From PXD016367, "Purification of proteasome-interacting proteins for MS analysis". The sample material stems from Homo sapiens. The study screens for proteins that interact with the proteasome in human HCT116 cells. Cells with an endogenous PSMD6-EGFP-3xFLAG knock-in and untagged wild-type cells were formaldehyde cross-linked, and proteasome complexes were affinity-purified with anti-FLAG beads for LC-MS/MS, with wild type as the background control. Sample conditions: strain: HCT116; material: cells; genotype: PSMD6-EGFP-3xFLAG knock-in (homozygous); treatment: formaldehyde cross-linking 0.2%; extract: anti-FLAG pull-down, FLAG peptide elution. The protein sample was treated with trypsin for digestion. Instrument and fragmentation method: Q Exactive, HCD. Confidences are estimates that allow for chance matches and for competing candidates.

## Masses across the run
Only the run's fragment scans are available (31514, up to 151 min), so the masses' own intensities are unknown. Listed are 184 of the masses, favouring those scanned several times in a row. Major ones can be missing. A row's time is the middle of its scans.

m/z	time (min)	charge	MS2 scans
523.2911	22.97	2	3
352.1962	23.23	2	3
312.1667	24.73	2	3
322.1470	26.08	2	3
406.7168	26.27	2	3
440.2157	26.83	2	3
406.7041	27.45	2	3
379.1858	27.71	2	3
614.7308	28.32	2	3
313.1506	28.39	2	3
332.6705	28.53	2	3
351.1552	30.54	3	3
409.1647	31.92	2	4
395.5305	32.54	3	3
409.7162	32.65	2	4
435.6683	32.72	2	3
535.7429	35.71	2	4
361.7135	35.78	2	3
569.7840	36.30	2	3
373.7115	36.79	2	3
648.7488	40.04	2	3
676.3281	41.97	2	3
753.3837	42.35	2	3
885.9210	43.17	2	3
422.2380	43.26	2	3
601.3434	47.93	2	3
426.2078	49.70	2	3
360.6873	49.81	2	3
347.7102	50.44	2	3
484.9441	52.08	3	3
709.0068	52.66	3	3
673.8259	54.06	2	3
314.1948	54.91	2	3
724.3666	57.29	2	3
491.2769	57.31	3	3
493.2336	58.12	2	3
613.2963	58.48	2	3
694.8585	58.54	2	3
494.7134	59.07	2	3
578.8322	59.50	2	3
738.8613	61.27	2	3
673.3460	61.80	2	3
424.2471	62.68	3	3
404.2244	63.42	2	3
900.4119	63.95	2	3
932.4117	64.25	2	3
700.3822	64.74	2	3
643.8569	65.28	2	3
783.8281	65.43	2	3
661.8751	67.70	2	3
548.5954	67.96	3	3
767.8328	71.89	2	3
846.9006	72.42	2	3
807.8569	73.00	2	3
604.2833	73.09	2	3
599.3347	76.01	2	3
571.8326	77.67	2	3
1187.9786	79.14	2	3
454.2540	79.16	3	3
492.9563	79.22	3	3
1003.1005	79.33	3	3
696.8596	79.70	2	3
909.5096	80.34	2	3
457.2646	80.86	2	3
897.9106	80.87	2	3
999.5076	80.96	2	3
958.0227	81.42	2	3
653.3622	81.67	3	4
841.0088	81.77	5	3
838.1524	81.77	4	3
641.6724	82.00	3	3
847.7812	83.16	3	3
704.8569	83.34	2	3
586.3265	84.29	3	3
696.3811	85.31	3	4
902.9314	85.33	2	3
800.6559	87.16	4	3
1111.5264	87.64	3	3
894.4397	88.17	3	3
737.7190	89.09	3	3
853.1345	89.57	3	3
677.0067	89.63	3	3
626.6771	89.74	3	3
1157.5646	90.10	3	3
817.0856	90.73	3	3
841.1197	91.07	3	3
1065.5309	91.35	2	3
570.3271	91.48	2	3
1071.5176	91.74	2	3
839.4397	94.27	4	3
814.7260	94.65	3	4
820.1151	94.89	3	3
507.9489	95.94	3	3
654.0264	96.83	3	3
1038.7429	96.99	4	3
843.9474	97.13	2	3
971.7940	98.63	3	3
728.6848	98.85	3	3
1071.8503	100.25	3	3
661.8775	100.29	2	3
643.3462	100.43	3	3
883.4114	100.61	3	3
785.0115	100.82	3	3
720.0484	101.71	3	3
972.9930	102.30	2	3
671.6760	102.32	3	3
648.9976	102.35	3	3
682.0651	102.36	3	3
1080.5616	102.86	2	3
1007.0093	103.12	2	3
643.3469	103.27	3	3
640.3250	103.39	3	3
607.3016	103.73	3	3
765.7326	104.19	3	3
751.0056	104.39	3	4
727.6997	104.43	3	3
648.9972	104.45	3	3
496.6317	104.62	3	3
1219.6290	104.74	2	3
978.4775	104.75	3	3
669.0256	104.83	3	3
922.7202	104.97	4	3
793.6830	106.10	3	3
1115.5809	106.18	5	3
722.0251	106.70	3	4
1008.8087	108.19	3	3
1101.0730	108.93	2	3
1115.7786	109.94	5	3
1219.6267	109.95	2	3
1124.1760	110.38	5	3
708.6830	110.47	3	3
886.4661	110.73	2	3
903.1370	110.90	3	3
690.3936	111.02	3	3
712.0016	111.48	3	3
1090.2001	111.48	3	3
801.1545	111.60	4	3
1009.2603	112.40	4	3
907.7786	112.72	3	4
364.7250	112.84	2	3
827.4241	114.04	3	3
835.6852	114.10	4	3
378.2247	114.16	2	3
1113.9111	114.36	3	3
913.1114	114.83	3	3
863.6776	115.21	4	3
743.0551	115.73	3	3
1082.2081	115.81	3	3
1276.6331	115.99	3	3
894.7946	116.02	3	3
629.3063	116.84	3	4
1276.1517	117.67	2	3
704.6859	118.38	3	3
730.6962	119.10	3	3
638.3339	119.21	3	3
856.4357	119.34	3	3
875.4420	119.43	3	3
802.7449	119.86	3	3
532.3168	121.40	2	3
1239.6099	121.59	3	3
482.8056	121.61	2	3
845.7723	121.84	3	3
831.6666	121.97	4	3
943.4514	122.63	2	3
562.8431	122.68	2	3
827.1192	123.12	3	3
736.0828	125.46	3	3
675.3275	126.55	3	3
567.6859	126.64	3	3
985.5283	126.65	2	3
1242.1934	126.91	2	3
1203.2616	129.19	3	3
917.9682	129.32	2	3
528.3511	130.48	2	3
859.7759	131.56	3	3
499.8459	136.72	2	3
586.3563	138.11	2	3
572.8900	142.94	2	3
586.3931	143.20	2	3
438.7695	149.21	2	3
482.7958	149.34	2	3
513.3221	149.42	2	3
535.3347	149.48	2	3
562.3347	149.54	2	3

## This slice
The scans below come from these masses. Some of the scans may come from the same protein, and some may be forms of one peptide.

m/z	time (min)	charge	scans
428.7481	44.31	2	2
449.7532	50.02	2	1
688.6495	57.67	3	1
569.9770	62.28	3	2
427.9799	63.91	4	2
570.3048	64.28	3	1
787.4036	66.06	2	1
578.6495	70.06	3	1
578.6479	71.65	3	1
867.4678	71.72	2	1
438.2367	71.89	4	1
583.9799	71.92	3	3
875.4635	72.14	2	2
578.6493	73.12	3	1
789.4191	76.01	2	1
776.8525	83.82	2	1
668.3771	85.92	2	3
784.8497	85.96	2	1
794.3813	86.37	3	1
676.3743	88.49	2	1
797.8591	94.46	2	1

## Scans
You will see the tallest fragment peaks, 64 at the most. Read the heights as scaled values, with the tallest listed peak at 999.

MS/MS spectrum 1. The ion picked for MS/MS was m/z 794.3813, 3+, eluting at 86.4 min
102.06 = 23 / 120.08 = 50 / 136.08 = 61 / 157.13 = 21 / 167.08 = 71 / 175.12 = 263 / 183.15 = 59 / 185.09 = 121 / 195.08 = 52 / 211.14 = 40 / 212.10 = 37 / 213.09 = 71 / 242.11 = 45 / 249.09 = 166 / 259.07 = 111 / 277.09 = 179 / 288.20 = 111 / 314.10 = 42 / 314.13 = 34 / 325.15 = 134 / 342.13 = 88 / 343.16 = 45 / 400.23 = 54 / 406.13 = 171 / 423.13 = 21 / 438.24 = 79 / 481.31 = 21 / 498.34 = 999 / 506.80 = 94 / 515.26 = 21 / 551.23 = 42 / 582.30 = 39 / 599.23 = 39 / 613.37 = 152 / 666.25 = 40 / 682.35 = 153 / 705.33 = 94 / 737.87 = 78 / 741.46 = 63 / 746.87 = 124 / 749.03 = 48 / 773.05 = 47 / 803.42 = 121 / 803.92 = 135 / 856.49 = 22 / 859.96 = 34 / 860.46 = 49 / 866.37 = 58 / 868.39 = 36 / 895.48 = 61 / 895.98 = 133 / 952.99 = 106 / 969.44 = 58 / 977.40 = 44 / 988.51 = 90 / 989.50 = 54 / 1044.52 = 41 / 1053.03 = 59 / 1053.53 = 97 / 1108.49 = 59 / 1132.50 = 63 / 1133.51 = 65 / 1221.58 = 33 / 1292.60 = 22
Peak annotations: 175.12 -> y1 +R, 288.20 -> y2 +L, 498.34 -> y4 +PI, 613.37 -> y5 +D, 741.46 -> y6 +K, 856.49 -> y7 +D, 506.80 -> y8(2+) +R, 582.30 -> y9(2+) +C[+47.9847], 682.35 -> y11(2+) +SL, 746.87 -> y12(2+) +E, 803.42 -> y13(2+) +I, 859.96 -> y14(2+) +L, 895.48 -> y15(2+) +A, 952.99 -> y16(2+) +D, 988.51 -> y17(2+) +A, 1053.03 -> y18(2+) +E, 277.09 -> b2 +M[+15.9949]E, 406.13 -> b3 +E, 481.31 -> y4-NH3, 737.87 -> y12-H2O(2+), 1044.52 -> y18-NH3(2+), 213.09 -> b2-CH4SO, 259.07 -> b2-H2O, 342.13 -> b3-CH4SO, 599.23 -> b6-CH4SO, 249.09 -> a2, 773.05 -> parent-CH4SO(3+), 183.15 -> int(PI-CO), 211.14 -> int(PI), 400.23 -> int(RDK), 423.13 -> int(C[+47.9847]RD), 515.26 -> int(RDKD), 551.23 -> int(C[+47.9847]RDK), 102.06 -> immonium E, 803.92 -> y13(2+) isotope, 860.46 -> y14(2+) isotope, 1053.53 -> y18(2+) isotope
Peptide: M[+15.9949]EEADALIESLC[+47.9847]RDKDPILR - strong, 90%

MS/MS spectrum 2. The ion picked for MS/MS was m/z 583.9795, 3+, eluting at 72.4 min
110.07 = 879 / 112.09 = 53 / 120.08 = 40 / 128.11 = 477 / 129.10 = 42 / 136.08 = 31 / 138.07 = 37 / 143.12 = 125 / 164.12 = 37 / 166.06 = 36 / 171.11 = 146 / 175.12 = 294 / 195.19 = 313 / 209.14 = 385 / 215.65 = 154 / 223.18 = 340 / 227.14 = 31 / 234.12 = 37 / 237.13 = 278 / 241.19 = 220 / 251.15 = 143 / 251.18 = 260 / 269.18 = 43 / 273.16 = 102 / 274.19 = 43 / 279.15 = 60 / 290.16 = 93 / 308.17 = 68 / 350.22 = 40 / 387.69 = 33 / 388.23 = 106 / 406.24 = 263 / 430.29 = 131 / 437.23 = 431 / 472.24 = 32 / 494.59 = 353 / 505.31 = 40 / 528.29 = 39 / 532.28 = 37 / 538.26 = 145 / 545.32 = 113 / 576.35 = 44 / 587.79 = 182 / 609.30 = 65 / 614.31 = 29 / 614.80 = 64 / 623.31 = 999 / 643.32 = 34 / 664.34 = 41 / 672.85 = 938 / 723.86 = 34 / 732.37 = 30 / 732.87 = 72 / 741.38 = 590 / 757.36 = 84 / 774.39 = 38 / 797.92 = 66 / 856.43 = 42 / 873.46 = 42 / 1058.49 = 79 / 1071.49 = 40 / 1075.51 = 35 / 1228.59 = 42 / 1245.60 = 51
Peak annotations: 175.12 -> y1 +R, 430.29 -> y3 +VR, 215.65 -> y3(2+), 545.32 -> y4 +D, 273.16 -> y4(2+), 774.39 -> y6 +ND, 387.69 -> y6(2+), 873.46 -> y7 +V, 437.23 -> y7(2+), 1075.51 -> y9 +SD, 538.26 -> y9(2+), 587.79 -> y10(2+) +V, 623.31 -> y11(2+) +A, 672.85 -> y12(2+) +V, 741.38 -> y13(2+) +H, 494.59 -> y13(3+), 797.92 -> y14(2+) +L, 532.28 -> y14(3+), 269.18 -> b2 +[+42.0106]-LL, 406.24 -> b3 +H, 505.31 -> b4 +V, 576.35 -> b5 +A, 528.29 -> y4-NH3, 643.32 -> y5-NH3, 757.36 -> y6-NH3, 856.43 -> y7-NH3, 1058.49 -> y9-NH3, 1228.59 -> y11-NH3, 614.31 -> y11-H2O(2+), 614.80 -> y11-NH3(2+), 664.34 -> y12-NH3(2+), 732.37 -> y13-H2O(2+), 732.87 -> y13-NH3(2+), 251.18 -> b2-H2O, 388.23 -> b3-H2O, 128.11 -> a1, 241.19 -> a2, 143.12 -> int(VA-CO), 171.11 -> int(VA), 209.14 -> int(HV-CO), 237.13 -> int(HV), 251.15 -> int(LH), 308.17 -> int(HVA), 350.22 -> int(LHV), 110.07 -> immonium H, 112.09 -> immonium R-NH3
Peptide: [+42.0106]-LLHVAVSDVNDDVRR - moderate, 80%; else something unlisted - very weak, 20%

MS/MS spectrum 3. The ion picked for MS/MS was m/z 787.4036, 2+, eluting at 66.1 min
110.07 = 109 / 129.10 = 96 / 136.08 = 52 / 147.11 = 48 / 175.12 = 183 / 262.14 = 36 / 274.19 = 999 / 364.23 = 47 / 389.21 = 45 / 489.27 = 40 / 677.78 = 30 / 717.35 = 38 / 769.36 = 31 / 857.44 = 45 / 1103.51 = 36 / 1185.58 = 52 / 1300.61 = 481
Peak annotations: 175.12 -> y1 +R, 274.19 -> y2 +V, 389.21 -> y3 +D, 717.35 -> y6 +VND, 364.23 -> b3 +LLH, 857.44 -> b8, 1185.58 -> b11 +VND, 1300.61 -> b12 +D, 110.07 -> immonium H
Peptide: LLHVAVSDVNDDVR, carrying a sodium ion in place of a proton (+21.982 Da) at an undetermined site - weak, 40%; else something unlisted - weak, 60%

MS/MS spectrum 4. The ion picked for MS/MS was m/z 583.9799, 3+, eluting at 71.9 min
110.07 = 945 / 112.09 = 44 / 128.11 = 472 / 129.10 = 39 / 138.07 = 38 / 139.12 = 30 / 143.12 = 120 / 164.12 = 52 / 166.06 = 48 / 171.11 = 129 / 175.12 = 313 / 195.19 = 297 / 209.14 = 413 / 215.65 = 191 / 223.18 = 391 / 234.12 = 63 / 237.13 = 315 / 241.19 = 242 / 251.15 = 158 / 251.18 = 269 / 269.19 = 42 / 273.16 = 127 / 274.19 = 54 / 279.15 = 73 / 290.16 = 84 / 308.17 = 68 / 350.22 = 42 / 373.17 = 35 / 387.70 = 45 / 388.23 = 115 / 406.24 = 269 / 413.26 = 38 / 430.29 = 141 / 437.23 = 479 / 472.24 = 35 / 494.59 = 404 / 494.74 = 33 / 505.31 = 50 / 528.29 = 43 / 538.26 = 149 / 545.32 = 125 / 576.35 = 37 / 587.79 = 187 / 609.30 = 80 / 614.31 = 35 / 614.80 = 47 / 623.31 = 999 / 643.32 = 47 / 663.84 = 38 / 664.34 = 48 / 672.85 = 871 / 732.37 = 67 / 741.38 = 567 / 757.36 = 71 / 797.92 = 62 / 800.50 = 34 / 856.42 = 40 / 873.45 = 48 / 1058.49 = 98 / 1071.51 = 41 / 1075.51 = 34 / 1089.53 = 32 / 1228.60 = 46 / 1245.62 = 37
Peak annotations: 175.12 -> y1 +R, 430.29 -> y3 +VR, 215.65 -> y3(2+), 545.32 -> y4 +D, 273.16 -> y4(2+), 387.70 -> y6(2+) +ND, 873.45 -> y7 +V, 437.23 -> y7(2+), 494.74 -> y8(2+) +D, 1075.51 -> y9 +S, 538.26 -> y9(2+), 587.79 -> y10(2+) +V, 1245.62 -> y11 +A, 623.31 -> y11(2+), 672.85 -> y12(2+) +V, 741.38 -> y13(2+) +H, 494.59 -> y13(3+), 797.92 -> y14(2+) +L, 269.19 -> b2 +[+42.0106]-LL, 406.24 -> b3 +H, 505.31 -> b4 +V, 576.35 -> b5 +A, 413.26 -> y3-NH3, 528.29 -> y4-NH3, 643.32 -> y5-NH3, 757.36 -> y6-NH3, 856.42 -> y7-NH3, 1058.49 -> y9-NH3, 1228.60 -> y11-NH3, 614.31 -> y11-H2O(2+), 614.80 -> y11-NH3(2+), 663.84 -> y12-H2O(2+), 664.34 -> y12-NH3(2+), 732.37 -> y13-H2O(2+), 251.18 -> b2-H2O, 388.23 -> b3-H2O, 128.11 -> a1, 241.19 -> a2, 143.12 -> int(VA-CO), 171.11 -> int(VA), 209.14 -> int(HV-CO), 237.13 -> int(HV), 251.15 -> int(LH), 308.17 -> int(HVA), 350.22 -> int(LHV), 373.17 -> int(AVSD), 110.07 -> immonium H, 112.09 -> immonium R-NH3
Peptide: [+42.0106]-LLHVAVSDVNDDVRR - moderate, 75%; else something unlisted - very weak, 25%

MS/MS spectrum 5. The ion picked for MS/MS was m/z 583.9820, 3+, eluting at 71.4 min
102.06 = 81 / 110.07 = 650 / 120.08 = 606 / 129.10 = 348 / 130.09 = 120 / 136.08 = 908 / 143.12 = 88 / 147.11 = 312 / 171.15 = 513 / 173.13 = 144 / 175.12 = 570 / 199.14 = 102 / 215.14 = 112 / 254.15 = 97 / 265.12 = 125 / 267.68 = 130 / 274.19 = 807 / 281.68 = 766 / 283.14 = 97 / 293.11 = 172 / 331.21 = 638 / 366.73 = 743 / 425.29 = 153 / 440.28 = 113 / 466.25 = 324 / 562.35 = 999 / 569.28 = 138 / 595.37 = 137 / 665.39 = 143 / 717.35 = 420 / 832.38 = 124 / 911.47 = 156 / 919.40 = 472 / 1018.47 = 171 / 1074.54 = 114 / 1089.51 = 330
Peak annotations: 175.12 -> y1 +R, 274.19 -> y2 +V, 717.35 -> y6, 832.38 -> y7 +D, 919.40 -> y8 +S, 1018.47 -> y9 +V, 1089.51 -> y10 +A, 425.29 -> b3 +[+42.0106]-RLL, 562.35 -> b4 +H, 281.68 -> b4(2+), 331.21 -> b5(2+) +V, 366.73 -> b6(2+) +A, 110.07 -> immonium H
Peptide: [+42.0106]-RLLHVAVSDVNDDVR - strong, 85%; else something unlisted - very weak, 15%

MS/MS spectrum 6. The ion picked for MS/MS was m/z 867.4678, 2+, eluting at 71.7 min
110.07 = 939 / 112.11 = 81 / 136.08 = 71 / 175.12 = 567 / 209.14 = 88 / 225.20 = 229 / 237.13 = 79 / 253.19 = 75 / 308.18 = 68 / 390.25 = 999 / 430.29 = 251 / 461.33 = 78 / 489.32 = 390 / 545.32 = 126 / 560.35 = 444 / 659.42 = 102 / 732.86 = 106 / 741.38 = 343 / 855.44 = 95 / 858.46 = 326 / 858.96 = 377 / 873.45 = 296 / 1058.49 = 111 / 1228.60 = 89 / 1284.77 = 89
Peak annotations: 175.12 -> y1 +R, 430.29 -> y3 +VR, 545.32 -> y4 +D, 873.45 -> y7 +VND, 741.38 -> y13(2+), 253.19 -> b2 +[+26.0157]-LL, 390.25 -> b3 +H, 489.32 -> b4 +V, 560.35 -> b5 +A, 659.42 -> b6 +V, 855.44 -> y7-H2O, 1058.49 -> y9-NH3, 1228.60 -> y11-NH3, 732.86 -> y13-NH3(2+), 112.11 -> a1, 225.20 -> a2, 461.33 -> a4, 858.46 -> parent-H2O(2+), 858.96 -> parent-NH3(2+), 209.14 -> int(HV-CO), 237.13 -> int(HV), 110.07 -> immonium H
Peptide: [+26.0157]-LLHVAVSDVNDDVRR - strong, 90%

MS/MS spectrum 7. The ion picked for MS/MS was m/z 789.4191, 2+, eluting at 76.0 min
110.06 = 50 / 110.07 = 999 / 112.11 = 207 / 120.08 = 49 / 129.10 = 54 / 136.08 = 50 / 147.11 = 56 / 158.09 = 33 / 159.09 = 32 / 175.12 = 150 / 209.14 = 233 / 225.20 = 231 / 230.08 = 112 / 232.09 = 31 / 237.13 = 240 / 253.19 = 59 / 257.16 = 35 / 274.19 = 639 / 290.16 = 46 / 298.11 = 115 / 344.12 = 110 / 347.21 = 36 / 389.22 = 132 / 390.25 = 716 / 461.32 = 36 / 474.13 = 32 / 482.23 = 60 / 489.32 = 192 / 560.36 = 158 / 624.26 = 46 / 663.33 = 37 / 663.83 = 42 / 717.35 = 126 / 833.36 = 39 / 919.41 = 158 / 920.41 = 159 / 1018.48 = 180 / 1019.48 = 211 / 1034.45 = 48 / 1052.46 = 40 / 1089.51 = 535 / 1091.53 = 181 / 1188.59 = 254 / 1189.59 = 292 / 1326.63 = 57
Compared with scan 6, this peptide measures about 156.10 Da lighter. Recurring here: scan 6's b2, b3, b4, b5 and y1. Shifted by that mass, divided by the ion's charge: scan 6's y3 to 274.19 (y2 here), y4 to 389.22 (y3 here), y7 to 717.35 (y6 here), y13(2+) to 663.33 (y12(2+) here).
Peak annotations: 175.12 -> y1 +R, 274.19 -> y2 +V, 389.22 -> y3 +D, 717.35 -> y6 +VND, 919.41 -> y8 +SD, 1018.48 -> y9 +V, 1089.51 -> y10 +A, 1188.59 -> y11 +V, 663.33 -> y12(2+) +H, 253.19 -> b2 +[+26.0157]-LL, 390.25 -> b3 +H, 489.32 -> b4 +V, 560.36 -> b5 +A, 158.09 -> y1-NH3, 257.16 -> y2-NH3, 112.11 -> a1, 225.20 -> a2, 461.32 -> a4, 209.14 -> int(HV-CO), 230.08 -> int(ND), 237.13 -> int(HV), 110.07 -> immonium H, 663.83 -> y12(2+) isotope, 920.41 -> y8 isotope, 1019.48 -> y9 isotope, 1189.59 -> y11 isotope
Peptide: [+26.0157]-LLHVAVSDVNDDVR - strong, 90%

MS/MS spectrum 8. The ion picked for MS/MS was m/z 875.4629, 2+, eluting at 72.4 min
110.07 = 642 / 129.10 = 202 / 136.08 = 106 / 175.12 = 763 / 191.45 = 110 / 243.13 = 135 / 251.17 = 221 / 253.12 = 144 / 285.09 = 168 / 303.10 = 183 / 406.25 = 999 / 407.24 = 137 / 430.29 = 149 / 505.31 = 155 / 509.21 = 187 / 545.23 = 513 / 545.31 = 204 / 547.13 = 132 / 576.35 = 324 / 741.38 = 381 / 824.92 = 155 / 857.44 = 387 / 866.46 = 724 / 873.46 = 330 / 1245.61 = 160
Compared with scan 6, the neutral mass is about 15.99 Da heavier. Shared peaks include scan 6's y1, y3, y4, y7 and y13(2+). Moved by the same mass: that scan's b3 to 406.25, b4 to 505.31, b5 to 576.35.
Peak annotations: 175.12 -> y1 +R, 430.29 -> y3 +VR, 545.31 -> y4 +D, 873.46 -> y7 +VND, 1245.61 -> y11, 741.38 -> y13(2+) +HV, 406.25 -> b3 +[+42.0106]-LLH, 505.31 -> b4 +V, 576.35 -> b5 +A, 251.17 -> b2-H2O, 866.46 -> parent-H2O(2+), 110.07 -> immonium H
Peptide: [+42.0106]-LLHVAVSDVNDDVRR - strong, 90%

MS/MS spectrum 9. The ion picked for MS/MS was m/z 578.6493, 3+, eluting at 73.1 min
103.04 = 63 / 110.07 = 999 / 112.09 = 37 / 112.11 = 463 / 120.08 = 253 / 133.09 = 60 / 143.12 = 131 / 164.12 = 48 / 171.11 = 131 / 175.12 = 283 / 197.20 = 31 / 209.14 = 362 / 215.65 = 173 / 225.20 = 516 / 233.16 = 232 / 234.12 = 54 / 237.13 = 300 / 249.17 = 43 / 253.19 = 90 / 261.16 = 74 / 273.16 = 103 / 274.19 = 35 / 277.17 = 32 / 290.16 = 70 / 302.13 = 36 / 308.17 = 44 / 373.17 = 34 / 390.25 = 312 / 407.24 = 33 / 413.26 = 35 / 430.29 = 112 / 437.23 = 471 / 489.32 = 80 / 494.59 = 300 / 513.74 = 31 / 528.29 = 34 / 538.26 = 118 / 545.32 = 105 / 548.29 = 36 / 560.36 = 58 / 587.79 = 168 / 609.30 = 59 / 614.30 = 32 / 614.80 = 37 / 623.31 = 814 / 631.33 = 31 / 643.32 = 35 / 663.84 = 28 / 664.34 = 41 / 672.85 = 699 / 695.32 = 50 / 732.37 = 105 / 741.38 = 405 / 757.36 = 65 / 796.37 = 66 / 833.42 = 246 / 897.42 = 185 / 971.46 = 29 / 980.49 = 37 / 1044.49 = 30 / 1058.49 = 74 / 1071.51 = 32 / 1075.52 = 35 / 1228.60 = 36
The same neutral mass as scan 6, in a different charge state. The peaks in common include that scan's b2, b3, b4, b5, y1, y3, y4 and y13(2+).
Peak annotations: 175.12 -> y1 +R, 430.29 -> y3 +VR, 215.65 -> y3(2+), 545.32 -> y4 +D, 273.16 -> y4(2+), 437.23 -> y7(2+) +VND, 1075.52 -> y9 +SD, 538.26 -> y9(2+), 587.79 -> y10(2+) +V, 623.31 -> y11(2+) +A, 672.85 -> y12(2+) +V, 741.38 -> y13(2+) +H, 494.59 -> y13(3+), 253.19 -> b2 +[+26.0157]-LL, 390.25 -> b3 +H, 489.32 -> b4 +V, 560.36 -> b5 +A, 413.26 -> y3-NH3, 528.29 -> y4-NH3, 643.32 -> y5-NH3, 757.36 -> y6-NH3, 971.46 -> y8-NH3, 1058.49 -> y9-NH3, 1228.60 -> y11-NH3, 614.30 -> y11-H2O(2+), 614.80 -> y11-NH3(2+), 663.84 -> y12-H2O(2+), 664.34 -> y12-NH3(2+), 732.37 -> y13-H2O(2+), 112.11 -> a1, 225.20 -> a2, 143.12 -> int(VA-CO), 171.11 -> int(VA), 209.14 -> int(HV-CO), 237.13 -> int(HV), 302.13 -> int(VSD), 308.17 -> int(HVA), 373.17 -> int(AVSD), 407.24 -> int(HVAV), 110.07 -> immonium H, 112.09 -> immonium R-NH3
Peptide: [+26.0157]-LLHVAVSDVNDDVRR - moderate, 80%; else something unlisted - very weak, 20%

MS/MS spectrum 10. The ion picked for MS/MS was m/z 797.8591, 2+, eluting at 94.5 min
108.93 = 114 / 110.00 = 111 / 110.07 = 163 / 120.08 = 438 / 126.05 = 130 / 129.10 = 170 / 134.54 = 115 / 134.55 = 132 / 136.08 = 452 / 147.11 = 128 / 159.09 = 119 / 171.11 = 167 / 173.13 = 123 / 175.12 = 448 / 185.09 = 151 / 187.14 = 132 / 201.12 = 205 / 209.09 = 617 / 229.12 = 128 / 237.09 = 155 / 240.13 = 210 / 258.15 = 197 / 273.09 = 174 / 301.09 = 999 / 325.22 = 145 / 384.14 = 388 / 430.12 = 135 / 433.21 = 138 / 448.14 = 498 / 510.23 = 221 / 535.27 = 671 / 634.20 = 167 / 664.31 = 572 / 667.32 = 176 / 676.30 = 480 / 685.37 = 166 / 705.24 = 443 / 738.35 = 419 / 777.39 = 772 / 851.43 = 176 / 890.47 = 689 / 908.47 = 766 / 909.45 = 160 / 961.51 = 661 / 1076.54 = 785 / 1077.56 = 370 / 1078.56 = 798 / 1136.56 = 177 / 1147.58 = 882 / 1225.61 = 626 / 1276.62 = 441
Peak annotations: 175.12 -> y1 +R, 535.27 -> y4 +SLC[+57.0215], 664.31 -> y5 +E, 777.39 -> y6 +I, 890.47 -> y7 +L, 961.51 -> y8 +A, 1076.54 -> y9 +D, 1147.58 -> y10 +A, 1276.62 -> y11 +E, 448.14 -> b3 +[+42.0106]-M[+15.9949]EE, 634.20 -> b5 +AD, 705.24 -> b6 +A, 301.09 -> b2-H2O, 384.14 -> b3-CH4SO, 430.12 -> b3-H2O, 173.13 -> int(SL-CO), 201.12 -> int(SL)
Peptide: [+42.0106]-M[+15.9949]EEADALIESLC[+57.0215]R - moderate, 80%; else something unlisted - very weak, 20%

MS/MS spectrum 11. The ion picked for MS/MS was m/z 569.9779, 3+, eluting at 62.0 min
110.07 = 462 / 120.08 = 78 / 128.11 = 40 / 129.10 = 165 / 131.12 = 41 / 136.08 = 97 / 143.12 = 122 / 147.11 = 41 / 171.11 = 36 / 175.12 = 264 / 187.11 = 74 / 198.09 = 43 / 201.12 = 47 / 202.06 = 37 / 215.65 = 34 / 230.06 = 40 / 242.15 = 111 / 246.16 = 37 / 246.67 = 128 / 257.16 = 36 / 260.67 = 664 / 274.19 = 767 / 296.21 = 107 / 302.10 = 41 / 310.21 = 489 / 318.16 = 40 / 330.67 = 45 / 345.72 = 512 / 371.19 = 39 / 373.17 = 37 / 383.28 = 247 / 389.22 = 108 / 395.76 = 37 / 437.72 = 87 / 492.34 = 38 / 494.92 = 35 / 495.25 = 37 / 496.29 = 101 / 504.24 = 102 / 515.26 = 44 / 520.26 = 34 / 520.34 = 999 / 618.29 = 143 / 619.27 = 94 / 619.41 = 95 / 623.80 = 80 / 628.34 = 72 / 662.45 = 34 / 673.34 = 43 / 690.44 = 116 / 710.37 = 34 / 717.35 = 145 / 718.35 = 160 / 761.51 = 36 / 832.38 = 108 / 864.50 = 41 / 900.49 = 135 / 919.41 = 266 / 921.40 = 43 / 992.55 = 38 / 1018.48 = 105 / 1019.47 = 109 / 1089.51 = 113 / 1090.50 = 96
Against scan 5, the neutral mass is about 42.01 Da lighter. The peaks in common include that scan's y1, y2, y6, y7, y8, y9 and y10. Shifted by that mass, divided by the ion's charge: scan 5's b3 to 383.28, b4 to 520.34, b4(2+) to 260.67, b5(2+) to 310.21, b6(2+) to 345.72.
Peak annotations: 175.12 -> y1 +R, 274.19 -> y2 +V, 389.22 -> y3 +D, 504.24 -> y4 +D, 618.29 -> y5 +N, 717.35 -> y6 +V, 832.38 -> y7 +D, 919.41 -> y8 +S, 1018.48 -> y9 +V, 1089.51 -> y10 +A, 383.28 -> b3 +RLL, 520.34 -> b4 +H, 260.67 -> b4(2+), 619.41 -> b5 +V, 310.21 -> b5(2+), 690.44 -> b6 +A, 345.72 -> b6(2+), 496.29 -> b9(2+) +VSD, 257.16 -> y2-NH3, 492.34 -> a4, 662.45 -> a6, 143.12 -> int(VA-CO), 171.11 -> int(VA), 187.11 -> int(VS), 373.17 -> int(AVSD), 110.07 -> immonium H
Peptide: RLLHVAVSDVNDDVR - very strong, 99%

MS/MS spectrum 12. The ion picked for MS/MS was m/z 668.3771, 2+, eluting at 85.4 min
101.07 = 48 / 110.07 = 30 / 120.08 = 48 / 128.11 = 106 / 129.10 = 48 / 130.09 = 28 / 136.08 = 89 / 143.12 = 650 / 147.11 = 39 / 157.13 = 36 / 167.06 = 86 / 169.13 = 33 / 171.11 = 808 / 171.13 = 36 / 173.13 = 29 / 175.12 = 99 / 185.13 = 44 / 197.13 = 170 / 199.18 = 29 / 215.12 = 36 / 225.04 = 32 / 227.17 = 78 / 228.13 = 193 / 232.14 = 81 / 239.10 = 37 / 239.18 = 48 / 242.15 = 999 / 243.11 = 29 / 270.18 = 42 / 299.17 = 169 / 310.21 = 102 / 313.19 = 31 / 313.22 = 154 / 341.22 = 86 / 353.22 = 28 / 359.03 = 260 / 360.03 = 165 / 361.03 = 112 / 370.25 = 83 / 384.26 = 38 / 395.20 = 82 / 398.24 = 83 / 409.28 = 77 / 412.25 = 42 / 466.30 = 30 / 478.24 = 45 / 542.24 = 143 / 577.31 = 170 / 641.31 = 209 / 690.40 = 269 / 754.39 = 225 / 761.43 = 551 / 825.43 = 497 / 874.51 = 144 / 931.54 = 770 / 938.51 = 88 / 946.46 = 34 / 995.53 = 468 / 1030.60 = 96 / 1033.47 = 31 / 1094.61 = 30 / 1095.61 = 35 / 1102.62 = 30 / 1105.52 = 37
Peak annotations: 175.12 -> y1 +R, 232.14 -> y2 +G, 395.20 -> y3 +Y, 542.24 -> y4 +M[+15.9949], 641.31 -> y5 +V, 754.39 -> y6 +L, 825.43 -> y7 +A, 938.51 -> y8 +I, 995.53 -> y9 +G, 171.11 -> b2 +GL, 242.15 -> b3 +A, 341.22 -> b4 +V, 398.24 -> b5 +G, 478.24 -> y4-CH4SO, 577.31 -> y5-CH4SO, 690.40 -> y6-CH4SO, 761.43 -> y7-CH4SO, 874.51 -> y8-CH4SO, 931.54 -> y9-CH4SO, 1030.60 -> y10-CH4SO, 143.12 -> a2, 313.22 -> a4, 370.25 -> a5, 157.13 -> int(LA-CO), 185.13 -> int(LA), 228.13 -> int(AVG), 270.18 -> int(VGI), 136.08 -> immonium Y
Peptide: GLAVGIALVM[+15.9949]YGR - very strong, 99%

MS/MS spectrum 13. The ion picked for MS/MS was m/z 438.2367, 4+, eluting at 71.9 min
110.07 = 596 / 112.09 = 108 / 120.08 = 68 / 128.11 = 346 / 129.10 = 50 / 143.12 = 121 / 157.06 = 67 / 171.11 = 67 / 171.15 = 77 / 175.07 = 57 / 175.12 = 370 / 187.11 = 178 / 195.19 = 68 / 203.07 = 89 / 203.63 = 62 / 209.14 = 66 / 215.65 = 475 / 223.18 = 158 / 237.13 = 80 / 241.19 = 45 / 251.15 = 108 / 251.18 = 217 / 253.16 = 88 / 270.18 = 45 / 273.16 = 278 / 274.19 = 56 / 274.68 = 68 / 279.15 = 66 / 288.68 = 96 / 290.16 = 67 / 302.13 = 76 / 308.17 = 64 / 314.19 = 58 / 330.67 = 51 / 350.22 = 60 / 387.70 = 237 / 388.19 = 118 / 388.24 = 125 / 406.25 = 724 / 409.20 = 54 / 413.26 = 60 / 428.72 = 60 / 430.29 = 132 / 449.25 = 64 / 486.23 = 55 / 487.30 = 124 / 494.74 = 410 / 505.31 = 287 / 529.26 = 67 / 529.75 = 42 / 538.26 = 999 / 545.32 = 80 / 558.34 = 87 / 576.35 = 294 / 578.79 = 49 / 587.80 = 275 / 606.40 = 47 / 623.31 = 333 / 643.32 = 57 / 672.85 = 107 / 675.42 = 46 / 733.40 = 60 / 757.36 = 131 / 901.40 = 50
The same neutral mass as scan 8, at another charge. Recurring here: that scan's b3, b4, b5, y1, y3 and y4.
Peak annotations: 175.12 -> y1 +R, 430.29 -> y3 +VR, 215.65 -> y3(2+), 545.32 -> y4 +D, 273.16 -> y4(2+), 330.67 -> y5(2+) +D, 387.70 -> y6(2+) +N, 494.74 -> y8(2+) +DV, 538.26 -> y9(2+) +S, 587.80 -> y10(2+) +V, 623.31 -> y11(2+) +A, 672.85 -> y12(2+) +V, 406.25 -> b3 +[+42.0106]-LLH, 203.63 -> b3(2+), 505.31 -> b4 +V, 253.16 -> b4(2+), 576.35 -> b5 +A, 288.68 -> b5(2+), 675.42 -> b6 +V, 314.19 -> y2-NH3, 413.26 -> y3-NH3, 643.32 -> y5-NH3, 757.36 -> y6-NH3, 428.72 -> y7-NH3(2+), 486.23 -> y8-NH3(2+), 529.26 -> y9-H2O(2+), 529.75 -> y9-NH3(2+), 578.79 -> y10-H2O(2+), 251.18 -> b2-H2O, 487.30 -> b4-H2O, 558.34 -> b5-H2O, 128.11 -> a1, 241.19 -> a2, 143.12 -> int(VA-CO), 171.11 -> int(VA), 175.07 -> int(SD-CO), 187.11 -> int(VS), 203.07 -> int(SD), 209.14 -> int(HV-CO), 237.13 -> int(HV), 251.15 -> int(LH), 270.18 -> int(VAV), 302.13 -> int(VSD), 308.17 -> int(HVA), 350.22 -> int(LHV), 110.07 -> immonium H, 112.09 -> immonium R-NH3
Peptide: [+42.0106]-LLHVAVSDVNDDVRR - moderate, 75%; else something unlisted - very weak, 25%

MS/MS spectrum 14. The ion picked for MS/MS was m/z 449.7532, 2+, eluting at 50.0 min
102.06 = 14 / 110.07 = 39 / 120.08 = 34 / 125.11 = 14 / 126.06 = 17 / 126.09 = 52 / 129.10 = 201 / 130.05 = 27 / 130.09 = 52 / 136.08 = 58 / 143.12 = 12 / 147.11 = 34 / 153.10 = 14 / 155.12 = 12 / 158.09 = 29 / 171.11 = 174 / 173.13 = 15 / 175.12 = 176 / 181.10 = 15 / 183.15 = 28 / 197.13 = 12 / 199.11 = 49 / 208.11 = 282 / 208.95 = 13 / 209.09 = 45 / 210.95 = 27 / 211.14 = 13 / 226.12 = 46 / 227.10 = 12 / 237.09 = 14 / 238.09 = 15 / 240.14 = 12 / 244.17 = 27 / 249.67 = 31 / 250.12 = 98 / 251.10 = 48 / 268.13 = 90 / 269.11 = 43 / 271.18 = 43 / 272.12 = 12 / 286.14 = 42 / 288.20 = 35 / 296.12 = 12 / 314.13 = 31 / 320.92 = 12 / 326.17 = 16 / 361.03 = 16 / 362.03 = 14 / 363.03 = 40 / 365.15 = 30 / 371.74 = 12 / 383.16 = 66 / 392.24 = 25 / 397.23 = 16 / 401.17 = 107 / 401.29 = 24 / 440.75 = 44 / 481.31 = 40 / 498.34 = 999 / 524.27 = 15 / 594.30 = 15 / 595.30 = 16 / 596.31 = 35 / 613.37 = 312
Relative to scan 1, the neutral mass is about 1482.63 Da lighter. Shared peaks include scan 1's y1, y2, y4 and y5.
Peak annotations: 175.12 -> y1 +R, 288.20 -> y2 +L, 401.29 -> y3 +I, 498.34 -> y4 +P, 249.67 -> y4(2+), 613.37 -> y5 +D, 286.14 -> b2 +[+42.0106]-DK, 401.17 -> b3 +D, 158.09 -> y1-NH3, 271.18 -> y2-NH3, 481.31 -> y4-NH3, 268.13 -> b2-H2O, 269.11 -> b2-NH3, 383.16 -> b3-H2O, 130.05 -> a1, 440.75 -> parent-H2O(2+), 183.15 -> int(PI-CO), 211.14 -> int(PI), 326.17 -> int(DPI)
Peptide: [+42.0106]-DKDPILR - strong, 85%; else something unlisted - very weak, 15%

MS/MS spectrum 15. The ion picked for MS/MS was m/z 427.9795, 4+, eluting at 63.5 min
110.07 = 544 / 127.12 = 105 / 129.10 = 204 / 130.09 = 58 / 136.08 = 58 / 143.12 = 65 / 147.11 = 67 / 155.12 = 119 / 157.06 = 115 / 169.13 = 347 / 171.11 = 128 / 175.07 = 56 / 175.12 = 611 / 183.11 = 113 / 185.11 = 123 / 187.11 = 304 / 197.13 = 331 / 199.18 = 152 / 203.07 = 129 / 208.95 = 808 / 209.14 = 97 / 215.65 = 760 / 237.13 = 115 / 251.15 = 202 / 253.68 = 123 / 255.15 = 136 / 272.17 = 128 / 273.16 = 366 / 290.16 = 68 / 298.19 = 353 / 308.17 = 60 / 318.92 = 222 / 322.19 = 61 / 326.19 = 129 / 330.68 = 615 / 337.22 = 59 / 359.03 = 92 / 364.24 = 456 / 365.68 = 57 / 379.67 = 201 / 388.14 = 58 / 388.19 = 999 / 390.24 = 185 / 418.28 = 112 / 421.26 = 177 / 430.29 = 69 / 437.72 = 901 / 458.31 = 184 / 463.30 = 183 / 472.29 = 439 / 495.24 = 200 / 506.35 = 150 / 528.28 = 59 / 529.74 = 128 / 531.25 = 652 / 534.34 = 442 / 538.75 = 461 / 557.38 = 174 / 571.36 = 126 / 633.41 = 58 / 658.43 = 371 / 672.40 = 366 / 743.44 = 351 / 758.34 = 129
Peak annotations: 175.12 -> y1 +R, 430.29 -> y3 +VR, 215.65 -> y3(2+), 273.16 -> y4(2+) +D, 330.68 -> y5(2+) +D, 388.19 -> y6(2+) +N[+0.9840], 437.72 -> y7(2+) +V, 495.24 -> y8(2+) +D, 538.75 -> y9(2+) +S, 364.24 -> b3 +LLH, 463.30 -> b4 +V, 534.34 -> b5 +A, 633.41 -> b6 +V, 758.34 -> y6-NH3, 379.67 -> y6-NH3(2+), 529.74 -> y9-H2O(2+), 199.18 -> a2, 506.35 -> a5, 143.12 -> int(VA-CO), 171.11 -> int(VA), 175.07 -> int(SD-CO), 187.11 -> int(VS), 203.07 -> int(SD), 209.14 -> int(HV-CO), 237.13 -> int(HV), 251.15 -> int(LH), 308.17 -> int(HVA), 421.26 -> int(LHVA), 110.07 -> immonium H
Peptide: LLHVAVSDVN[+0.9840]DDVRR - very strong, 99%

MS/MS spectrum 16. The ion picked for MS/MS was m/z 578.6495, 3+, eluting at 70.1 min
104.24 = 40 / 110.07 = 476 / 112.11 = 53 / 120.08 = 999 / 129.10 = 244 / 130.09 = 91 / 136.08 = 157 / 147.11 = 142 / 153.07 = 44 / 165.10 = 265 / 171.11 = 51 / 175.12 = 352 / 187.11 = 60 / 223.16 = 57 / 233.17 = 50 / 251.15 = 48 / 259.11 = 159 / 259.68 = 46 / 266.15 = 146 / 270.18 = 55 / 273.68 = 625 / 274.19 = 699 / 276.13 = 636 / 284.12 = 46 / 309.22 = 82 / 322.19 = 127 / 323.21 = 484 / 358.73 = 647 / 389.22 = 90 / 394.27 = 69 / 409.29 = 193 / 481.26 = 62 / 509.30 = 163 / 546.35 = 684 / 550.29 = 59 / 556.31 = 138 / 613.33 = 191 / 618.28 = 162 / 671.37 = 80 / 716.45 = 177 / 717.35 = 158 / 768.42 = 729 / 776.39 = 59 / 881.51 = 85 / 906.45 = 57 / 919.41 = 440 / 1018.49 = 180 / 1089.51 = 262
Relative to scan 11, the neutral mass is about 26.01 Da heavier. Shared peaks include scan 11's y1, y2, y3, y5, y6, y8, y9 and y10. Shifted by that mass, divided by the ion's charge: that scan's b3 to 409.29, b4 to 546.35, b4(2+) to 273.68, b5(2+) to 323.21, b6 to 716.45.
Peak annotations: 175.12 -> y1 +R, 274.19 -> y2 +V, 389.22 -> y3 +D, 618.28 -> y5 +ND, 717.35 -> y6 +V, 919.41 -> y8 +SD, 1018.49 -> y9 +V, 1089.51 -> y10 +A, 409.29 -> b3 +[+26.0157]-RLL, 546.35 -> b4 +H, 273.68 -> b4(2+), 323.21 -> b5(2+) +V, 716.45 -> b6 +A, 358.73 -> b6(2+), 509.30 -> b9(2+) +VSD, 171.11 -> int(VA), 187.11 -> int(VS), 223.16 -> int(LH-CO), 251.15 -> int(LH), 270.18 -> int(VAV), 110.07 -> immonium H
Peptide: [+26.0157]-RLLHVAVSDVNDDVR - strong, 85%; else something unlisted - very weak, 15%

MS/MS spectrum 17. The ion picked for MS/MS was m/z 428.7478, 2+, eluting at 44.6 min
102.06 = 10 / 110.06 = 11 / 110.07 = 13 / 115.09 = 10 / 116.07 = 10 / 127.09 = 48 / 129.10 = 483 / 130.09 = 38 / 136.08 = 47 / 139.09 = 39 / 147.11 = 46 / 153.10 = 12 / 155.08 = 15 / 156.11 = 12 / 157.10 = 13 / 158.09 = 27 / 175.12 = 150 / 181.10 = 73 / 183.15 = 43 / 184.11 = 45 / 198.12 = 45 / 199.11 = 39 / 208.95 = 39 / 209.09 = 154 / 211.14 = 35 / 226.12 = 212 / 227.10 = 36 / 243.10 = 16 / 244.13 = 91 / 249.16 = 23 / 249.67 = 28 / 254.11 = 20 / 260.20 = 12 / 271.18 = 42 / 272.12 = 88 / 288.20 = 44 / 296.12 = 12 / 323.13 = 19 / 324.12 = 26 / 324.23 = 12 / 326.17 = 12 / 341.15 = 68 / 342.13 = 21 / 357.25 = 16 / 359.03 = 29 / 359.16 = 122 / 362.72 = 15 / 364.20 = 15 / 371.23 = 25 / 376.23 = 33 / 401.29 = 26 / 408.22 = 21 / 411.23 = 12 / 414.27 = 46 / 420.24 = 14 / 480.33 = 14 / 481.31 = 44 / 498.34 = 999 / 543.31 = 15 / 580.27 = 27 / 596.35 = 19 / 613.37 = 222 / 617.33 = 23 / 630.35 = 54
Compared with scan 14, this peptide measures about 42.01 Da lighter. Shared peaks include scan 14's y1, y2, y3, y4, y4(2+) and y5. Moved by the same mass: that scan's b2 to 244.13, b3 to 359.16.
Peak annotations: 175.12 -> y1 +R, 288.20 -> y2 +L, 401.29 -> y3 +I, 498.34 -> y4 +P, 249.67 -> y4(2+), 613.37 -> y5 +D, 371.23 -> y6(2+) +K, 244.13 -> b2 +DK, 359.16 -> b3 +D, 158.09 -> y1-NH3, 271.18 -> y2-NH3, 480.33 -> y4-H2O, 481.31 -> y4-NH3, 362.72 -> y6-NH3(2+), 226.12 -> b2-H2O, 227.10 -> b2-NH3, 341.15 -> b3-H2O, 342.13 -> b3-NH3, 420.24 -> parent-NH3(2+), 183.15 -> int(PI-CO), 211.14 -> int(PI), 324.23 -> int(PIL), 326.17 -> int(DPI)
Peptide: DKDPILR - very strong, 99%

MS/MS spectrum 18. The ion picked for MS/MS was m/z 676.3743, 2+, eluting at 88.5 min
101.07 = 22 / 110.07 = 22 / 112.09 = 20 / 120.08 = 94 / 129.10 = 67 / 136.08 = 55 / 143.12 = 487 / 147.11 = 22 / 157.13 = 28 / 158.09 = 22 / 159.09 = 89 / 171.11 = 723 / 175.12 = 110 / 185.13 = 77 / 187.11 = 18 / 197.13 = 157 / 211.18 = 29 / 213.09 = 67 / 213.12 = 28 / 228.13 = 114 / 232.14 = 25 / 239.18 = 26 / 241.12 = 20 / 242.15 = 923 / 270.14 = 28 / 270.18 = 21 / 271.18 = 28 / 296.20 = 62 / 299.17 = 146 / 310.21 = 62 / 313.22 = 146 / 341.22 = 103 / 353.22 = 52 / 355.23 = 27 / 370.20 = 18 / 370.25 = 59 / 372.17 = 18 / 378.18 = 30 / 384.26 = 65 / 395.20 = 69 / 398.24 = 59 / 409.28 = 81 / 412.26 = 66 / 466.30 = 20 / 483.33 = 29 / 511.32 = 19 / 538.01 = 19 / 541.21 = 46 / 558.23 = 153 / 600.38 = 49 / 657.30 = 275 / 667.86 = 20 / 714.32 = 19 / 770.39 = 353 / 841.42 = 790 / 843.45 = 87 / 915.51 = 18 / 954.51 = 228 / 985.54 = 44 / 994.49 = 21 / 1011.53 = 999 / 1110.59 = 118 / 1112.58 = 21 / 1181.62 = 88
Compared with scan 12, the neutral mass is about 15.99 Da heavier. Recurring here: that scan's b2, b3, b4, b5, y1, y2 and y3. Shifted by that mass: scan 12's y4 to 558.23, y5 to 657.30, y6 to 770.39, y7 to 841.42, y8 to 954.51.
Peak annotations: 175.12 -> y1 +R, 232.14 -> y2 +G, 395.20 -> y3 +Y, 558.23 -> y4 +M[+31.9898], 657.30 -> y5 +V, 770.39 -> y6 +L, 841.42 -> y7 +A, 954.51 -> y8 +I, 1011.53 -> y9 +G, 1110.59 -> y10 +V, 1181.62 -> y11 +A, 171.11 -> b2 +GL, 242.15 -> b3 +A, 341.22 -> b4 +V, 398.24 -> b5 +G, 511.32 -> b6 +I, 158.09 -> y1-NH3, 378.18 -> y3-NH3, 541.21 -> y4-NH3, 143.12 -> a2, 313.22 -> a4, 370.25 -> a5, 483.33 -> a6, 667.86 -> parent-NH3(2+), 157.13 -> int(LA-CO), 185.13 -> int(LA), 228.13 -> int(AVG), 270.18 -> int(VGI), 355.23 -> int(GIAL), 112.09 -> immonium R-NH3, 136.08 -> immonium Y
Peptide: GLAVGIALVM[+31.9898]YGR - strong, 90%

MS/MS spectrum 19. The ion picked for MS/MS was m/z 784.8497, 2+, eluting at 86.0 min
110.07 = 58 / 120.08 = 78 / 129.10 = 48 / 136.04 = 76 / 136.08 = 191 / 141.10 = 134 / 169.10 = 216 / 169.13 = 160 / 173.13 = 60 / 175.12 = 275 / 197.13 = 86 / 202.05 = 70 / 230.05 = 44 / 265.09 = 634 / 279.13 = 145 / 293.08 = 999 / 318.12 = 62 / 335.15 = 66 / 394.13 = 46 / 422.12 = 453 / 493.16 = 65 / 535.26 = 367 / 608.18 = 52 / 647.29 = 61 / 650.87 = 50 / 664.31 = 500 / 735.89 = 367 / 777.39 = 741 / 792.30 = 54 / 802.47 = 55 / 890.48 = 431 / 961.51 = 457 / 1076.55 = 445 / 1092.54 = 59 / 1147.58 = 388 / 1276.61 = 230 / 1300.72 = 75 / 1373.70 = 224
Peak annotations: 175.12 -> y1 +R, 335.15 -> y2 +C[+57.0215], 535.26 -> y4 +SL, 664.31 -> y5 +E, 777.39 -> y6 +I, 890.48 -> y7 +L, 961.51 -> y8 +A, 1076.55 -> y9 +D, 1147.58 -> y10 +A, 1276.61 -> y11 +E, 293.08 -> b2 +M[+31.9898]E, 422.12 -> b3 +E, 493.16 -> b4 +A, 608.18 -> b5 +D, 792.30 -> b7 +AL, 318.12 -> y2-NH3, 136.04 -> a1, 265.09 -> a2, 394.13 -> a3
Peptide: M[+31.9898]EEADALIESLC[+57.0215]R - strong, 85%; else something unlisted - very weak, 15%

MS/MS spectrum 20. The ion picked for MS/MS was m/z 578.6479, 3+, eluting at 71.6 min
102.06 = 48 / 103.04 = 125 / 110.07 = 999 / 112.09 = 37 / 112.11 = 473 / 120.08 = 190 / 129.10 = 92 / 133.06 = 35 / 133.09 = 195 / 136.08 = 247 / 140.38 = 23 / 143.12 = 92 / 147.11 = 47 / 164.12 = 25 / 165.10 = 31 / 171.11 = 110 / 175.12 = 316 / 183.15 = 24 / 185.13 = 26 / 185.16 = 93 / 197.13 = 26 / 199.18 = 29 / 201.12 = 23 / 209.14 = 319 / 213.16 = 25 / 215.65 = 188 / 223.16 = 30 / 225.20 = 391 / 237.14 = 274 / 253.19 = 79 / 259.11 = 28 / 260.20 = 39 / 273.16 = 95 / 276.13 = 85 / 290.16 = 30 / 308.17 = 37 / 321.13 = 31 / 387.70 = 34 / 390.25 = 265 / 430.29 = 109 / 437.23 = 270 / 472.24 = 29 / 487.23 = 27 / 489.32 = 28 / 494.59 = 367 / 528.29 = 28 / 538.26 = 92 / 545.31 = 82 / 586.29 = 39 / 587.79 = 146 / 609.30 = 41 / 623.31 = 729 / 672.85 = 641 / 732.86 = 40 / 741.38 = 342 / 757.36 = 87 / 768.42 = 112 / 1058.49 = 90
Same neutral mass as scan 6, in a different charge state and at about the same time. Shared peaks include that scan's b2, b3, b4, y1, y3, y4 and y13(2+).
Peak annotations: 175.12 -> y1 +R, 430.29 -> y3 +VR, 215.65 -> y3(2+), 545.31 -> y4 +D, 273.16 -> y4(2+), 387.70 -> y6(2+) +ND, 437.23 -> y7(2+) +V, 538.26 -> y9(2+) +SD, 587.79 -> y10(2+) +V, 623.31 -> y11(2+) +A, 672.85 -> y12(2+) +V, 741.38 -> y13(2+) +H, 494.59 -> y13(3+), 253.19 -> b2 +[+26.0157]-LL, 390.25 -> b3 +H, 489.32 -> b4 +V, 528.29 -> y4-NH3, 757.36 -> y6-NH3, 1058.49 -> y9-NH3, 732.86 -> y13-NH3(2+), 112.11 -> a1, 225.20 -> a2, 143.12 -> int(VA-CO), 171.11 -> int(VA), 209.14 -> int(HV-CO), 237.14 -> int(HV), 308.17 -> int(HVA), 110.07 -> immonium H, 112.09 -> immonium R-NH3
Peptide: [+26.0157]-LLHVAVSDVNDDVRR - moderate, 80%; else something unlisted - very weak, 20%

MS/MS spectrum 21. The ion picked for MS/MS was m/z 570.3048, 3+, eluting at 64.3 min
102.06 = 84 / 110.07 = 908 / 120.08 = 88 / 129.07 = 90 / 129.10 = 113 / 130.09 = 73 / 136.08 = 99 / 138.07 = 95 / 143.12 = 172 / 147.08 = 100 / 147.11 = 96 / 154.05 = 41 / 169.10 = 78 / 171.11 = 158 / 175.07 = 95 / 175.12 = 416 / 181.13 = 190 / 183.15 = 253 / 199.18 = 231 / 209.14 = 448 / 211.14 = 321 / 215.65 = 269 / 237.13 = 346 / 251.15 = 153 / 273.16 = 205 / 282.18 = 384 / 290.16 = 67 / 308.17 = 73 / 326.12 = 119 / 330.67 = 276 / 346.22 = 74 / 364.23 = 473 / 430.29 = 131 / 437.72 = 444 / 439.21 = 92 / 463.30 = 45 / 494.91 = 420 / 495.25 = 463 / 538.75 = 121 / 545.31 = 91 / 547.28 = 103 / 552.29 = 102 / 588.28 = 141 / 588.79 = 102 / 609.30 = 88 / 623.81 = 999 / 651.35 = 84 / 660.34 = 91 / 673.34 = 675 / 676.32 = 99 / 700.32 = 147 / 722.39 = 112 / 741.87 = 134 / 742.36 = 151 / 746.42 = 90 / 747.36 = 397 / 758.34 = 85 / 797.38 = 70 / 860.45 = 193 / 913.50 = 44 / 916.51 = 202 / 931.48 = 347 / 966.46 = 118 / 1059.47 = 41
Same neutral mass as scan 15, at another charge. Shared peaks include that scan's b4, y1, y3, y3(2+), y4(2+), y5(2+), y7(2+) and y9(2+).
Peak annotations: 175.12 -> y1 +R, 430.29 -> y3 +VR, 215.65 -> y3(2+), 545.31 -> y4 +D, 273.16 -> y4(2+), 660.34 -> y5 +D, 330.67 -> y5(2+), 437.72 -> y7(2+) +VN[+0.9840], 538.75 -> y9(2+) +SD, 588.28 -> y10(2+) +V, 623.81 -> y11(2+) +A, 673.34 -> y12(2+) +V, 741.87 -> y13(2+) +H, 494.91 -> y13(3+), 364.23 -> b3 +LLH, 463.30 -> b4 +V, 758.34 -> y6-NH3, 1059.47 -> y9-NH3, 346.22 -> b3-H2O, 199.18 -> a2, 143.12 -> int(VA-CO), 171.11 -> int(VA), 209.14 -> int(HV-CO), 237.13 -> int(HV), 251.15 -> int(LH), 308.17 -> int(HVA), 110.07 -> immonium H, 495.25 -> y13(3+) isotope, 742.36 -> y13(2+) isotope
Peptide: LLHVAVSDVN[+0.9840]DDVRR - very strong, 99%

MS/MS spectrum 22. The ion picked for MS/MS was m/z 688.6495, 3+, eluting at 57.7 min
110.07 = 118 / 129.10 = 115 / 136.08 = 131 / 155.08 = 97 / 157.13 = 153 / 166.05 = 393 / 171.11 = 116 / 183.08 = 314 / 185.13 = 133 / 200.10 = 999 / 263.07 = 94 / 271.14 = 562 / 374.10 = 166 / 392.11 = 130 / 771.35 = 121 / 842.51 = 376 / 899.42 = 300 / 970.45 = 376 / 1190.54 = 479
Peak annotations: 771.35 -> y6, 899.42 -> y7 +Q, 970.45 -> y8 +A, 1190.54 -> y10 +GY, 200.10 -> b2 +AQ, 271.14 -> b3 +A, 129.10 -> y1-H2O, 183.08 -> b2-NH3, 157.13 -> int(AI-CO), 185.13 -> int(AI), 263.07 -> int(DM[+15.9949]), 374.10 -> int(EDM[+15.9949]-H2O), 392.11 -> int(EDM[+15.9949]), 110.07 -> immonium H, 136.08 -> immonium Y
Peptide: AQAIEDM[+15.9949]VGYAQETQHEK - strong, 90%

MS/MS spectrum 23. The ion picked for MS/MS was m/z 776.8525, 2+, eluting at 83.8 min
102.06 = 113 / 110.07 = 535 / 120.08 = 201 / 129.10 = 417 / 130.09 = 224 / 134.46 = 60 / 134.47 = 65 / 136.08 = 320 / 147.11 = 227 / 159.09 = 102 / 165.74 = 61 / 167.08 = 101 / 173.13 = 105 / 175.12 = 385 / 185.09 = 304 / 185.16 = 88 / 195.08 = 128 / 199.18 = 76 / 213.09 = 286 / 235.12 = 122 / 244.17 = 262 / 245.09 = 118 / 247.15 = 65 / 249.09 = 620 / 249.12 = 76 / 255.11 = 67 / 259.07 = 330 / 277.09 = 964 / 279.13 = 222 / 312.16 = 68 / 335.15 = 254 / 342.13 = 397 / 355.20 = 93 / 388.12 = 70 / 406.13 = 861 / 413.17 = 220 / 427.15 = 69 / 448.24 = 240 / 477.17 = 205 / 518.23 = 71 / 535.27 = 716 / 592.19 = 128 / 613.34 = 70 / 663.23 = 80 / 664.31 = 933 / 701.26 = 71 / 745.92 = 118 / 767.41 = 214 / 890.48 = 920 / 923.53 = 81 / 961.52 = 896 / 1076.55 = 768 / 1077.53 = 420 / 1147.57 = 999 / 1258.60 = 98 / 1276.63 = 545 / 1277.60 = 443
Against scan 19, the neutral mass is about 15.99 Da lighter. Recurring here: scan 19's y2, y4, y5, y7, y8, y9, y10 and y11. Moved by the same mass: that scan's b2 to 277.09, b3 to 406.13, b4 to 477.17, b5 to 592.19.
Peak annotations: 175.12 -> y1 +R, 335.15 -> y2 +C[+57.0215], 448.24 -> y3 +L, 535.27 -> y4 +S, 664.31 -> y5 +E, 890.48 -> y7 +LI, 961.52 -> y8 +A, 1076.55 -> y9 +D, 1147.57 -> y10 +A, 1276.63 -> y11 +E, 277.09 -> b2 +M[+15.9949]E, 406.13 -> b3 +E, 477.17 -> b4 +A, 592.19 -> b5 +D, 663.23 -> b6 +A, 1258.60 -> y11-H2O, 213.09 -> b2-CH4SO, 259.07 -> b2-H2O, 342.13 -> b3-CH4SO, 388.12 -> b3-H2O, 413.17 -> b4-CH4SO, 249.09 -> a2, 102.06 -> immonium E
Peptide: M[+15.9949]EEADALIESLC[+57.0215]R - very strong, 99%

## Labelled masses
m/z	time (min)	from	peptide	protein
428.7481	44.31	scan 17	DKDPILR	PSMD1
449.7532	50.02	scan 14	[+42.0106]-DKDPILR	PSMD1
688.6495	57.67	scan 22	AQAIEDM[+15.9949]VGYAQETQHEK	PSMD1
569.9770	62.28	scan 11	RLLHVAVSDVNDDVR	PSMD1
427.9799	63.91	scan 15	LLHVAVSDVN[+0.9840]DDVRR	PSMD1
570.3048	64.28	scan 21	LLHVAVSDVN[+0.9840]DDVRR	PSMD1
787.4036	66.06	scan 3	LLHVAVSDVNDDVR, carrying a sodium ion in place of a proton (+21.982 Da) at an undetermined site (only a guess)	PSMD1, if the peptide is right
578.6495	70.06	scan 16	[+26.0157]-RLLHVAVSDVNDDVR	PSMD1
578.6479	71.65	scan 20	[+26.0157]-LLHVAVSDVNDDVRR (uncertain)	PSMD1, if the peptide is right
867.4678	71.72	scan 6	[+26.0157]-LLHVAVSDVNDDVRR	PSMD1
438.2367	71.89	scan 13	[+42.0106]-LLHVAVSDVNDDVRR (uncertain)	PSMD1, if the peptide is right
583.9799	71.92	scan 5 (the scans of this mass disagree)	[+42.0106]-RLLHVAVSDVNDDVR	PSMD1
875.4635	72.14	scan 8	[+42.0106]-LLHVAVSDVNDDVRR	PSMD1
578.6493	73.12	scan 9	[+26.0157]-LLHVAVSDVNDDVRR (uncertain)	PSMD1, if the peptide is right
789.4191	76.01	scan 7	[+26.0157]-LLHVAVSDVNDDVR	PSMD1
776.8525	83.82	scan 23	M[+15.9949]EEADALIESLC[+57.0215]R	PSMD1
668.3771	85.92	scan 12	GLAVGIALVM[+15.9949]YGR	PSMD1
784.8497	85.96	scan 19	M[+31.9898]EEADALIESLC[+57.0215]R	PSMD1
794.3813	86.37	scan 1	M[+15.9949]EEADALIESLC[+47.9847]RDKDPILR	PSMD1
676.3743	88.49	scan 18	GLAVGIALVM[+31.9898]YGR	PSMD1
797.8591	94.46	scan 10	[+42.0106]-M[+15.9949]EEADALIESLC[+57.0215]R (uncertain)	PSMD1, if the peptide is right

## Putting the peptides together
- Scans 1, 5, 6, 7, 8, 11, 12, 14, 15, 16, 17, 18, 19, 21, 22 and 23: 8 peptides of 26S proteasome non-ATPase regulatory subunit 1 (PSMD1, Q99460). These scans cover residues 526-543, 547-579 and 601-616 of its 953 residues. Scans 2, 3, 4, 9, 10, 13 and 20 may belong here too.